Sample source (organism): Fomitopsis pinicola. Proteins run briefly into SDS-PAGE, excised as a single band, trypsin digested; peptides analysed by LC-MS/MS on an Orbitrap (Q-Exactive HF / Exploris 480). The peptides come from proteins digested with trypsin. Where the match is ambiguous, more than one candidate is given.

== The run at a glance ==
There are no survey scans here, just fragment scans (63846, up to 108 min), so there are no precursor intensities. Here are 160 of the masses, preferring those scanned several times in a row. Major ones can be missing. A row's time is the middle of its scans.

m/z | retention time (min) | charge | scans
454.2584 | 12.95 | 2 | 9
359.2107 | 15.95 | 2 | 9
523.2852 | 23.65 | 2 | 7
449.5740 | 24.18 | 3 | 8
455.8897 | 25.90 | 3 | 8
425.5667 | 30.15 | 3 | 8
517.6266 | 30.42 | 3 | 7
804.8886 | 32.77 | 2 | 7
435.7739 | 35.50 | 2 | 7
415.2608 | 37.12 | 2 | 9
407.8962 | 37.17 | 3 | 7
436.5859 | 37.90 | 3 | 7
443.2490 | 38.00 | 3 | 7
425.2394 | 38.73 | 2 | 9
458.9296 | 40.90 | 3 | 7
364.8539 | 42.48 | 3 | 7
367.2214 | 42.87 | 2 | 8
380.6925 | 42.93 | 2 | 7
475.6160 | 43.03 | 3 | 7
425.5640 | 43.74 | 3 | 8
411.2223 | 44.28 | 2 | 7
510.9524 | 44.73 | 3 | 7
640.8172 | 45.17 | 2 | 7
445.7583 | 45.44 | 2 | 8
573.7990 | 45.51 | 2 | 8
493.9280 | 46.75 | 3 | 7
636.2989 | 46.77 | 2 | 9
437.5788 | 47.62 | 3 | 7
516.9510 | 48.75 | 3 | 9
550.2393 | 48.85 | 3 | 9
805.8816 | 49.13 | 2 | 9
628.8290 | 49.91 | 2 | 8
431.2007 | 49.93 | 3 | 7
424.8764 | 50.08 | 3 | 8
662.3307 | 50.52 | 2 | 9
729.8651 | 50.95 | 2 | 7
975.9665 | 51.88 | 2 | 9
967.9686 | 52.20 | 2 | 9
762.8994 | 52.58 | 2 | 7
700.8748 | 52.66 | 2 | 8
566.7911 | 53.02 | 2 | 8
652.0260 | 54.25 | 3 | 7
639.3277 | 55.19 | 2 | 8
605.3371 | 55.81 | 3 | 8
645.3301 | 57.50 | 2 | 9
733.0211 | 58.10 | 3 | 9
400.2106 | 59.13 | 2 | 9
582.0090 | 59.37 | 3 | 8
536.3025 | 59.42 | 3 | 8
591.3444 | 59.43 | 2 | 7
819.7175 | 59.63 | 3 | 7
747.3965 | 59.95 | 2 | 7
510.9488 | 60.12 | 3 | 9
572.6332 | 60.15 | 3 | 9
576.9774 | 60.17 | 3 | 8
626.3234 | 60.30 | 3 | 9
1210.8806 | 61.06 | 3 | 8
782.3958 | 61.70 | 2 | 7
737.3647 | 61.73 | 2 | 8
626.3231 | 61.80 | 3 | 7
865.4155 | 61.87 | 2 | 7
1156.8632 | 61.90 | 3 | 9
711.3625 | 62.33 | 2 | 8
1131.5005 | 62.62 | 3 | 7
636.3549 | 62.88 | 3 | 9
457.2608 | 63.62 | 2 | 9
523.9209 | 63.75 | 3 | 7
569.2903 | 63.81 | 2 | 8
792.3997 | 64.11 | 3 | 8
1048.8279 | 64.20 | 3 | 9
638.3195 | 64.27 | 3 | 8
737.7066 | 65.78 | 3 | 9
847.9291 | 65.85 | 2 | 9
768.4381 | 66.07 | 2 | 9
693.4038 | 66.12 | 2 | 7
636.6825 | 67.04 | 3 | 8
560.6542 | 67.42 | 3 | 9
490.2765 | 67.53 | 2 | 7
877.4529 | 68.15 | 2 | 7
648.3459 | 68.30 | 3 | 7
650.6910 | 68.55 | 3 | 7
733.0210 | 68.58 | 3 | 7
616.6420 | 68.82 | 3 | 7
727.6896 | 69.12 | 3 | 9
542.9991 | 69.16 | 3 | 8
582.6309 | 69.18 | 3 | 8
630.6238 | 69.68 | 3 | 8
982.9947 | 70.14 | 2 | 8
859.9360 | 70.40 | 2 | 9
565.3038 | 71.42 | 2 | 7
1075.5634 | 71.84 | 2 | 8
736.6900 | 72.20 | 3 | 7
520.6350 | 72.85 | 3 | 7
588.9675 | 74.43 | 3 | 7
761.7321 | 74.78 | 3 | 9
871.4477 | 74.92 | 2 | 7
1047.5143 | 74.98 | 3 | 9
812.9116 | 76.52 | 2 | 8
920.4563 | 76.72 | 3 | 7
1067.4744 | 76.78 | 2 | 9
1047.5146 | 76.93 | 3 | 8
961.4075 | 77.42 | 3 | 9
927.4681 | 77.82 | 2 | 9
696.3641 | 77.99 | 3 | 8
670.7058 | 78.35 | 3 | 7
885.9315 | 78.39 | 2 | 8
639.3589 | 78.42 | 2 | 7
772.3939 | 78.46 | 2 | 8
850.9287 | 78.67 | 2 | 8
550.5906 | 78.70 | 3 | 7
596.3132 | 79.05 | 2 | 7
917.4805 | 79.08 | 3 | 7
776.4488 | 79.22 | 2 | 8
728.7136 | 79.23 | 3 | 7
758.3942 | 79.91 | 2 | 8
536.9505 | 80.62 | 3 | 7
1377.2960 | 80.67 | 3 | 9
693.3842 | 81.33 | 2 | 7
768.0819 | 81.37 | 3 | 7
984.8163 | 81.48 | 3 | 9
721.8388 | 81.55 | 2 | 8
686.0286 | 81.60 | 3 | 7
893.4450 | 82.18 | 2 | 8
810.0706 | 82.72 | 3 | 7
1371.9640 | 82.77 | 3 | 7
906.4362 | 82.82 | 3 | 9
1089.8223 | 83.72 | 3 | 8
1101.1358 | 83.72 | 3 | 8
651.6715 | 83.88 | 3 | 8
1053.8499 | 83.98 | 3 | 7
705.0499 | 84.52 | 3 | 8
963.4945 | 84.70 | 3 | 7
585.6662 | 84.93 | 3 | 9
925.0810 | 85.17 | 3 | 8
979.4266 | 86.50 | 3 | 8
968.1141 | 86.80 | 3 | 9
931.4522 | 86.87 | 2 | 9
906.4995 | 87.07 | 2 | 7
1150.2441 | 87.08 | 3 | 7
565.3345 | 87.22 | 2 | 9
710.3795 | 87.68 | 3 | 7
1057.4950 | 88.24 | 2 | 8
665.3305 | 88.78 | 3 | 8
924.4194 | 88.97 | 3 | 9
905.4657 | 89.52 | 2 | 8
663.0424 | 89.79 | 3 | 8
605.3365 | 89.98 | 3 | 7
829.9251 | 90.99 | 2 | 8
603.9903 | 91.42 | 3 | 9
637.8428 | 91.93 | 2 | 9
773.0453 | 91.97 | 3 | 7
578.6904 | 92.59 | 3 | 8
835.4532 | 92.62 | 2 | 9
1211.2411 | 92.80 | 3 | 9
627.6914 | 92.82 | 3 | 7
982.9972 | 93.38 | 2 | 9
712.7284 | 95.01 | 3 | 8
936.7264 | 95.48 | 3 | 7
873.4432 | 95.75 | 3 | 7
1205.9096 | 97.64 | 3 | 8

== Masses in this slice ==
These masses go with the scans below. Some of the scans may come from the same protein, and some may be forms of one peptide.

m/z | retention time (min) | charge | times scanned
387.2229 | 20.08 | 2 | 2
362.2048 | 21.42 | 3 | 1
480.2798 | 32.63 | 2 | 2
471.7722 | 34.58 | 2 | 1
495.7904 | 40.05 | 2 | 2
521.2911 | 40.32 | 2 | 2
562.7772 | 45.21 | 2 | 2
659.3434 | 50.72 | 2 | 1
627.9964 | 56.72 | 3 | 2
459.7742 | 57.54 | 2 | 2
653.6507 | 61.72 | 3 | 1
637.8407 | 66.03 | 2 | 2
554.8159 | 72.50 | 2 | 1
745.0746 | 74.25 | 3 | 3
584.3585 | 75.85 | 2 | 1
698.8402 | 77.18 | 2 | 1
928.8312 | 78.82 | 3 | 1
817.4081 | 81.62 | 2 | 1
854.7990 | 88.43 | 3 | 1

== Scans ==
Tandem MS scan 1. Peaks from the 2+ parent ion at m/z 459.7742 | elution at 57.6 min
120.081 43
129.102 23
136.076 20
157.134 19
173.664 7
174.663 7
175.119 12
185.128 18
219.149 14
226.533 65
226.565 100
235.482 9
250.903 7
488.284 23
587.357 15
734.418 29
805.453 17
Candidate: LAFVEAIR
ID confidence: fairly confident, 95%
Also possible: none
Protein: Uncharacterized protein (FOMPIDRAFT_1062644, S8DSH1, Fomitopsis schrenkii)
Peak identities:
175.119 → y1
488.284 → y4
587.357 → y5
734.418 → y6
805.453 → y7
185.128 → b2
157.134 → a2
120.081 → imm(F)

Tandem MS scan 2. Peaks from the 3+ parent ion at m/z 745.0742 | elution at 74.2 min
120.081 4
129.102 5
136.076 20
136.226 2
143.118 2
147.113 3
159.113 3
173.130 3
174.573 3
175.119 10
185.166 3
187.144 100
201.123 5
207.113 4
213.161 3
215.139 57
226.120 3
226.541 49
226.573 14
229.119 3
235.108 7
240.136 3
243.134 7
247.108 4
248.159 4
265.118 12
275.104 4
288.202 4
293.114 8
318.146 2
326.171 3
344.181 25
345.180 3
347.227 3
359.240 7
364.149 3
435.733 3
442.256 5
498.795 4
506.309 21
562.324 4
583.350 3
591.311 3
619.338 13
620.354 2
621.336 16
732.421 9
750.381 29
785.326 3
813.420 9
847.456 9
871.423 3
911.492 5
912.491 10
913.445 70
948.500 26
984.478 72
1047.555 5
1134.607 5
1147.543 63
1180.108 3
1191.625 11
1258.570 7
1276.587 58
Candidate: unidentified
Seems to contain ions of: TLEYAYEDFAIR/2 at m/z 745.86, with y1 175.119, b2 215.139, y2 288.202, b3 344.181, y3 359.240, y4 506.309, y5 621.336, y6 750.381, y7 913.445, y8 984.478, y9 1147.543, y10 1276.587

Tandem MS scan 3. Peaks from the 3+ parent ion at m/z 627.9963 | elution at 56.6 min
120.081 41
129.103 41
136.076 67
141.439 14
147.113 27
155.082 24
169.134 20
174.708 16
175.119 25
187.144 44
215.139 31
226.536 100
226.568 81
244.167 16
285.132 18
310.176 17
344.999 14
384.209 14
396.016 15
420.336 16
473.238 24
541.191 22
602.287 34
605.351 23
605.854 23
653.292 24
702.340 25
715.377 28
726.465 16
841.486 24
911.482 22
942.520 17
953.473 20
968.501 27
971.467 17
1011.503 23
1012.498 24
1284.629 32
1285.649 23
Candidate: LTVFHSQTGPVIEYYK
ID confidence: confident, 99%
Also possible: none
Protein: Adenylate kinase (ADK1, S8EQC0, Fomitopsis schrenkii)
Peak identities:
147.113 → y1
310.176 → y2
473.238 → y3
602.287 → y4
715.377 → y5
911.482 → y7
968.501 → y8
1284.629 → y11
215.139 → b2
129.103 → y1-H2O
702.340 → y12-H2O²⁺
953.473 → b9-H2O
187.144 → a2
155.082 → GP internal
120.081 → imm(F)
136.076 → imm(Y)

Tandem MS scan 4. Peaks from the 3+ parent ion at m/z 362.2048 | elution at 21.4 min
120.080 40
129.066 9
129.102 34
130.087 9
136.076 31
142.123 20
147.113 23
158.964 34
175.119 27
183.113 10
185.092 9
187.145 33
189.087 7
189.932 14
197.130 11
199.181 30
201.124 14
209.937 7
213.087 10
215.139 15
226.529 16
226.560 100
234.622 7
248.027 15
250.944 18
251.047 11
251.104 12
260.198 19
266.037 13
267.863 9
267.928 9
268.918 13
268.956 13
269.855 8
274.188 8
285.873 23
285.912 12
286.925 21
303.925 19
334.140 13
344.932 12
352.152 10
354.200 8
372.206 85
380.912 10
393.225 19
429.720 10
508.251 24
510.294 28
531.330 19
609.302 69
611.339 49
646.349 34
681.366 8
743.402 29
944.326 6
Candidate: LLDPDEKVR
ID confidence: confident, 99%
Also possible: none
Protein: Uncharacterized protein (FOMPIDRAFT_1062644, S8DSH1, Fomitopsis schrenkii)
Peak identities:
175.119 → y1
274.188 → y2
531.330 → y4
646.349 → y5
743.402 → y6
372.206 → y6²⁺
429.720 → y7²⁺
199.181 → a2

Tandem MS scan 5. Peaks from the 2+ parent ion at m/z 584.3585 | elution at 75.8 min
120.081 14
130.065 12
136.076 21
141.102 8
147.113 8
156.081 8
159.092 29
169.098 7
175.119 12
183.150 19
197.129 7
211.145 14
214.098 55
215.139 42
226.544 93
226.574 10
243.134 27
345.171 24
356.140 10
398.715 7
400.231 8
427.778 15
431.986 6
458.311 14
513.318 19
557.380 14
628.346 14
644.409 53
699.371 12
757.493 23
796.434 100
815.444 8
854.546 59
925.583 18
Candidate: ELAPLSVGILR
ID confidence: confident, 99%
Also possible: none
Protein: Beta-mannosidase B (FOMPIDRAFT_63148, S8F6W3, Fomitopsis schrenkii)
Peak identities:
175.119 → y1
458.311 → y4
557.380 → y5
644.409 → y6
757.493 → y7
854.546 → y8
427.778 → y8²⁺
925.583 → y9
243.134 → b2
215.139 → a2

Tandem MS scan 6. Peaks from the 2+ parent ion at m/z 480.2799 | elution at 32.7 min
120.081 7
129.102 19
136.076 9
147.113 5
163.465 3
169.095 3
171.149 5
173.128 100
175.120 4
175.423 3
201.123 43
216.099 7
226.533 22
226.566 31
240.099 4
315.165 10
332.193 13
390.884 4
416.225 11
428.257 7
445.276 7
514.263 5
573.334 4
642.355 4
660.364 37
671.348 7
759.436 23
Candidate: SLVSQLNAK
ID confidence: confident, 99%
Also possible: none
Protein: Adenylate kinase (ADK1, S8EQC0, Fomitopsis schrenkii)
Peak identities:
147.113 → y1
332.193 → y3
445.276 → y4
573.334 → y5
660.364 → y6
759.436 → y7
201.123 → b2
129.102 → y1-H2O
315.165 → y3-NH3
642.355 → y6-H2O
173.128 → a2
216.099 → SQ internal

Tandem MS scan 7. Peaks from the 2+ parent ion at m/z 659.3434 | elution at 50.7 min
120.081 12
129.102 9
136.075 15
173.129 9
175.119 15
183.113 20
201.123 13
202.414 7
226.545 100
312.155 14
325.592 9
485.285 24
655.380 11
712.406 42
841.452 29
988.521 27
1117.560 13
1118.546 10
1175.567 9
Candidate: VTEFEGGLPGGVR
ID confidence: confident, 99%
Also possible: none
Protein: Metallo-beta-lactamase protein (FOMPIDRAFT_153147, S8EJP6, Fomitopsis schrenkii)
Peak identities:
175.119 → y1
485.285 → y5
655.380 → y7
712.406 → y8
841.452 → y9
988.521 → y10
1117.560 → y11
201.123 → b2
183.113 → b2-H2O
312.155 → b3-H2O
173.129 → a2
120.081 → imm(F)

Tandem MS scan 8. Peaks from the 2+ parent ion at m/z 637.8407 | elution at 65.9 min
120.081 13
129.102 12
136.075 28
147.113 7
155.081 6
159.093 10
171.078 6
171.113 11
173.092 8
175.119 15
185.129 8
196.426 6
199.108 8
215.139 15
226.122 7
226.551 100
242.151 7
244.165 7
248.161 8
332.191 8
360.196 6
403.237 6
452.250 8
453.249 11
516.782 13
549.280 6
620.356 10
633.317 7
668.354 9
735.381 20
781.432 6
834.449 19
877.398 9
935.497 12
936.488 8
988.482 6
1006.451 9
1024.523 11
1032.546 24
Candidate: IEPTVDFLANR
ID confidence: confident, 99%
Also possible: none
Protein: Metallo-beta-lactamase protein (FOMPIDRAFT_153147, S8EJP6, Fomitopsis schrenkii)
Peak identities:
175.119 → y1
360.196 → y3
620.356 → y5
735.381 → y6
834.449 → y7
935.497 → y8
1032.546 → y9
516.782 → y9²⁺
215.139 → a2
120.081 → imm(F)

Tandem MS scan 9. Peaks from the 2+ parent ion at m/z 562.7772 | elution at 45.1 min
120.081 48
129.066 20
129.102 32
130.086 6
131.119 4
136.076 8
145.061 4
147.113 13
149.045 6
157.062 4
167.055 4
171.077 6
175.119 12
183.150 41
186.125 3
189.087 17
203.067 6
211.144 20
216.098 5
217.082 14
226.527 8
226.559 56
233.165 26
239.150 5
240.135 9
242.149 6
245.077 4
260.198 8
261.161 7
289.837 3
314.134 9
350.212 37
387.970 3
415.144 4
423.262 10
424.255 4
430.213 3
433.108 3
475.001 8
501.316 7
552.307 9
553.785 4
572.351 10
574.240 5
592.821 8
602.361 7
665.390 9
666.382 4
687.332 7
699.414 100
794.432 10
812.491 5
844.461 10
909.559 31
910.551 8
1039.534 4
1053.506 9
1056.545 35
Candidate: AGSDELEYLK
ID confidence: fairly confident, 90%
Also possible: none
Protein: Adenylate kinase (ADK1, S8EQC0, Fomitopsis schrenkii)
Peak identities:
147.113 → y1
260.198 → y2
423.262 → y3
552.307 → y4
665.390 → y5
794.432 → y6
1053.506 → y9
129.066 → b2
216.098 → b3
129.102 → y1-H2O
130.086 → y1-NH3
136.076 → imm(Y)
Likely interfering peptide: SEPLPTGGVLR/2 at m/z 563.32, with y1 175.119, b2 217.082, b3 314.134, y5 501.316, y6 602.361, y7 699.414, y9 909.559

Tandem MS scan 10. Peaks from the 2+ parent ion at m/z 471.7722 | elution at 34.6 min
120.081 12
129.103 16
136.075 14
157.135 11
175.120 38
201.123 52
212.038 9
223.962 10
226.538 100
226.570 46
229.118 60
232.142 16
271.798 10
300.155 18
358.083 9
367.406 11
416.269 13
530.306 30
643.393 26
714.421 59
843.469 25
Candidate: VEALNAIGR
ID confidence: confident, 99%
Also possible: none
Protein: Uncharacterized protein (FOMPIDRAFT_1062644, S8DSH1, Fomitopsis schrenkii)
Peak identities:
175.120 → y1
232.142 → y2
416.269 → y4
530.306 → y5
643.393 → y6
714.421 → y7
843.469 → y8
229.118 → b2
300.155 → b3
201.123 → a2

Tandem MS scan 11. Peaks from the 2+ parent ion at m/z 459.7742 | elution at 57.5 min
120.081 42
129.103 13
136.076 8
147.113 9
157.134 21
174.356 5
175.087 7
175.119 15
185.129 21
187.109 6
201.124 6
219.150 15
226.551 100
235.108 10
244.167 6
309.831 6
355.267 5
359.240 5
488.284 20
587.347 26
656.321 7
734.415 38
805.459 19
The same precursor as scan 1 and at about the same time. The peaks in common include that scan's b2, y1, y4, y5, y6 and y7.
Candidate: LAFVEAIR
ID confidence: fairly confident, 95%
Also possible: none
Protein: Uncharacterized protein (FOMPIDRAFT_1062644, S8DSH1, Fomitopsis schrenkii)
Peak identities:
175.119 → y1
359.240 → y3
488.284 → y4
587.347 → y5
734.415 → y6
805.459 → y7
185.129 → b2
157.134 → a2
120.081 → imm(F)

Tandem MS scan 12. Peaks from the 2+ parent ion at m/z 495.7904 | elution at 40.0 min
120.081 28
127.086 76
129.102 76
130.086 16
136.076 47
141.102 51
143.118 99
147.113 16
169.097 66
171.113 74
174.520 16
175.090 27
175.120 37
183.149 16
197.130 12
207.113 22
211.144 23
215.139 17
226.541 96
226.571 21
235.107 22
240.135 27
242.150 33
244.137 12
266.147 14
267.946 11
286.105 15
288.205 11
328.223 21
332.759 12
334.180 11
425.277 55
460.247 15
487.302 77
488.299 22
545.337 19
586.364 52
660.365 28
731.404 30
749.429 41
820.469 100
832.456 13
Candidate: AVAYVGAALR
ID confidence: confident, 99%
Also possible: none
Protein: Uncharacterized protein (FOMPIDRAFT_1062644, S8DSH1, Fomitopsis schrenkii)
Peak identities:
175.120 → y1
288.205 → y2
487.302 → y5
586.364 → y6
749.429 → y7
820.469 → y8
171.113 → b2
242.150 → b3
143.118 → a2
136.076 → imm(Y)

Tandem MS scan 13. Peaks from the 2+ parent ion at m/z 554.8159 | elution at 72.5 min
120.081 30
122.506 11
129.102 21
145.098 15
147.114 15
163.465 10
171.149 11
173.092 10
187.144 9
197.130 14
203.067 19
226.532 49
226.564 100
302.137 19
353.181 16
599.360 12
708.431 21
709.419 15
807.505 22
Candidate: SDVVTSFLIK
ID confidence: fairly confident, 90%
Also possible: none
Protein: Uncharacterized protein (FOMPIDRAFT_1062644, S8DSH1, Fomitopsis schrenkii)
Peak identities:
147.114 → y1
708.431 → y6
807.505 → y7
203.067 → b2
302.137 → b3
129.102 → y1-H2O
120.081 → imm(F)

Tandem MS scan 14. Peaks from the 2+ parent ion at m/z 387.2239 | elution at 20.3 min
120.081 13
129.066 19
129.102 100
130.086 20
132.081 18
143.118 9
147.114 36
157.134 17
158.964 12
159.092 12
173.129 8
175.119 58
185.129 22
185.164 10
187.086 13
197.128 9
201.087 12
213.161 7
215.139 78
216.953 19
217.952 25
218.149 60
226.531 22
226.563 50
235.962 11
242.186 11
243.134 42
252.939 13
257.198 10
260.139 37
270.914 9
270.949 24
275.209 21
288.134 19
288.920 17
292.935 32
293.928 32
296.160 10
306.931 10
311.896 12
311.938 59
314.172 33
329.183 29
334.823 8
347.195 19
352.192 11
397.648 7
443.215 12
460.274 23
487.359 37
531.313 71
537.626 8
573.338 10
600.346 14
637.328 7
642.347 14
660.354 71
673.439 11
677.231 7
Candidate: IEALEAK
ID confidence: fairly confident, 95%
Also possible: none
Protein: Adenylate kinase (ADK1, S8EQC0, Fomitopsis schrenkii)
Peak identities:
147.114 → y1
218.149 → y2
347.195 → y3
460.274 → y4
531.313 → y5
660.354 → y6
243.134 → b2
314.172 → b3
129.102 → y1-H2O
130.086 → y1-NH3
329.183 → y3-H2O
642.347 → y6-H2O
296.160 → b3-H2O
215.139 → a2
443.215 → EALE internal

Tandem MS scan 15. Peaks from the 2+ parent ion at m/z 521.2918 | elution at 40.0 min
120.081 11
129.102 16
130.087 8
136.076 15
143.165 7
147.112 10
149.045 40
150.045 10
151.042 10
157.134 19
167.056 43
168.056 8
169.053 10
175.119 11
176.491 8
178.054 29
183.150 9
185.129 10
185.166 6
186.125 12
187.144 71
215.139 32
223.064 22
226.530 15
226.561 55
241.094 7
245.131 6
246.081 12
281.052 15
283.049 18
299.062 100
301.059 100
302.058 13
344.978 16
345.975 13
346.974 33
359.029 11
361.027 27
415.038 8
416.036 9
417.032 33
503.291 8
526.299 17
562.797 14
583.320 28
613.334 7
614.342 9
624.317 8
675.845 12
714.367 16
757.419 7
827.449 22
Candidate: TILMGPPGAGK
ID confidence: confident, 99%
Also possible: none
Protein: Adenylate kinase (ADK1, S8EQC0, Fomitopsis schrenkii)
Peak identities:
147.112 → y1
526.299 → y6
583.320 → y7
714.367 → y8
827.449 → y9
215.139 → b2
613.334 → b6
129.102 → y1-H2O
130.087 → y1-NH3
186.125 → y2-H2O
187.144 → a2

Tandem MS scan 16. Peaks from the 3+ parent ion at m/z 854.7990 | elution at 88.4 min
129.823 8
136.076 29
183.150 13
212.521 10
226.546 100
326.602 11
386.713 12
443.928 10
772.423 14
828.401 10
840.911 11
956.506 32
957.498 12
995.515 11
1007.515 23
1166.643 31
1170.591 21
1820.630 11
Candidate: HLVEQTLADYILPLPSPPVASSSK
ID confidence: tentative, 60%
Also possible: something unlisted (tentative, 40%)
Protein: Uncharacterized protein (FOMPIDRAFT_1062644, S8DSH1, Fomitopsis schrenkii), if the peptide is right
Peak identities:
772.423 → y8
386.713 → y8²⁺
956.506 → y10
1166.643 → y12
1007.515 → b9
1170.591 → b10
136.076 → imm(Y)

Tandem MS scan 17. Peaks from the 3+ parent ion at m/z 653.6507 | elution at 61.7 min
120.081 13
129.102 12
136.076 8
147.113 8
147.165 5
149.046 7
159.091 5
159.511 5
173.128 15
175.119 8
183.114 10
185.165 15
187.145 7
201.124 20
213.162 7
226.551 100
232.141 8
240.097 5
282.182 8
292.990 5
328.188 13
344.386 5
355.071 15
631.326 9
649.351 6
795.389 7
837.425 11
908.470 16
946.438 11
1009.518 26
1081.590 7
Candidate: VLDILGGNAC(cam)ADEYHVGR
ID confidence: fairly confident, 90%
Also possible: none
Protein: glutaryl-CoA dehydrogenase (ETF) (FOMPIDRAFT_99347, S8F4J9, Fomitopsis schrenkii)
Peak identities:
175.119 → y1
232.141 → y2
631.326 → y5
946.438 → y8
213.162 → b2
328.188 → b3
185.165 → a2
136.076 → imm(Y)

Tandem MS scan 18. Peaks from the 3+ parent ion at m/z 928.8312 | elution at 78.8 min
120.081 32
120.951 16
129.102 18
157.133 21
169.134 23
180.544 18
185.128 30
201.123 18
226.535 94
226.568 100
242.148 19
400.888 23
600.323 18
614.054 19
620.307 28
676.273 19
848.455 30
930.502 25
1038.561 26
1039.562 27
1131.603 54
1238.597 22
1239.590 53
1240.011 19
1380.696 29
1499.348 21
Candidate: unassigned

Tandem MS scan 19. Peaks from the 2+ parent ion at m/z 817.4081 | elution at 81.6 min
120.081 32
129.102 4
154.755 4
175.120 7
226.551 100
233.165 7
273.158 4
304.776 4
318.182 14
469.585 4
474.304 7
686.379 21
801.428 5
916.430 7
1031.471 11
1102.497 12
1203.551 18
Candidate: GLFLTADDDPDSLVR
ID confidence: confident, 99%
Also possible: none
Protein: Beta-mannosidase B (FOMPIDRAFT_63148, S8F6W3, Fomitopsis schrenkii)
Peak identities:
175.120 → y1
474.304 → y4
686.379 → y6
916.430 → y8
1031.471 → y9
1102.497 → y10
1203.551 → y11
318.182 → b3
120.081 → imm(F)

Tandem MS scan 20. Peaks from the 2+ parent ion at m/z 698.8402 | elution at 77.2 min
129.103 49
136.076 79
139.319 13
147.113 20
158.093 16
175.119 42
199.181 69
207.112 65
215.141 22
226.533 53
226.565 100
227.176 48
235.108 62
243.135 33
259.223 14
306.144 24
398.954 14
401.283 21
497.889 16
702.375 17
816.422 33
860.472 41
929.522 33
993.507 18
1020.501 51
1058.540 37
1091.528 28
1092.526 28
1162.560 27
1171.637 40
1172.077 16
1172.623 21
Candidate: AYAAC(cam)C(cam)IADLLR
ID confidence: confident, 99%
Also possible: none
Protein: Uncharacterized protein (FOMPIDRAFT_1062644, S8DSH1, Fomitopsis schrenkii)
Peak identities:
175.119 → y1
401.283 → y3
860.472 → y7
1020.501 → y8
1091.528 → y9
1162.560 → y10
235.108 → b2
306.144 → b3
158.093 → y1-NH3
207.112 → a2
136.076 → imm(Y)
1092.526 → y9+i
Likely interfering peptide: LILELNGEEVLR/2 at m/z 699.40, with b2 227.176, y6 702.375, y7 816.422, y9 1058.540, y10 1171.637

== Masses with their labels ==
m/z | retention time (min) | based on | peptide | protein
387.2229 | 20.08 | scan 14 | IEALEAK | ADK1
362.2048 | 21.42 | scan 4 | LLDPDEKVR | Uncharacterized protein (S8DSH1)
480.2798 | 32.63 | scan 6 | SLVSQLNAK | ADK1
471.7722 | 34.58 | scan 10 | VEALNAIGR | Uncharacterized protein (S8DSH1)
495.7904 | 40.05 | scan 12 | AVAYVGAALR | Uncharacterized protein (S8DSH1)
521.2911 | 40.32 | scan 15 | TILMGPPGAGK | ADK1
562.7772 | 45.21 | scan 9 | AGSDELEYLK | ADK1
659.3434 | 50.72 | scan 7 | VTEFEGGLPGGVR | Metallo-beta-lactamase protein (S8EJP6)
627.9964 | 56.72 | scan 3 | LTVFHSQTGPVIEYYK | ADK1
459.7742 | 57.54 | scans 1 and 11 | LAFVEAIR | Uncharacterized protein (S8DSH1)
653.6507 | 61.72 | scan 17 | VLDILGGNAC(cam)ADEYHVGR | glutaryl-CoA dehydrogenase (ETF) (S8F4J9)
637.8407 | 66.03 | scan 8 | IEPTVDFLANR | Metallo-beta-lactamase protein (S8EJP6)
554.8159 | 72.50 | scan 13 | SDVVTSFLIK | Uncharacterized protein (S8DSH1)
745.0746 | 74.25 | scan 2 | unassigned | -
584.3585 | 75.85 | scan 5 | ELAPLSVGILR | Beta-mannosidase B (S8F6W3)
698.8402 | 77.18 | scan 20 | AYAAC(cam)C(cam)IADLLR | Uncharacterized protein (S8DSH1)
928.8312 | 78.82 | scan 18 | unassigned | -
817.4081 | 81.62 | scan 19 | GLFLTADDDPDSLVR | Beta-mannosidase B (S8F6W3)
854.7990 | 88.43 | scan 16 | HLVEQTLADYILPLPSPPVASSSK (uncertain) | Uncharacterized protein (S8DSH1), if the peptide is right

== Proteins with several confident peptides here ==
- Scans 1, 4, 10, 11, 12, 13 and 20: 6 peptides of Uncharacterized protein (FOMPIDRAFT_1062644, S8DSH1, Fomitopsis schrenkii). These scans cover residues 76-87, 331-338, 359-367, 407-415, 795-804 and 969-978 of its 1250 residues. Scan 16 may belong here too.
- Scans 3, 6, 9, 14 and 15: 5 peptides of Adenylate kinase (ADK1, S8EQC0, Fomitopsis schrenkii). These scans cover residues 2-27, 43-53 and 213-228 of its 260 residues.
- Scans 5 and 19: 2 peptides of Beta-mannosidase B (FOMPIDRAFT_63148, S8F6W3, Fomitopsis schrenkii). These scans cover residues 661-671 and 824-838 of its 881 residues.
- Scans 7 and 8: 2 peptides of Metallo-beta-lactamase protein (FOMPIDRAFT_153147, S8EJP6, Fomitopsis schrenkii). These scans cover residues 207-219 and 294-304 of its 361 residues.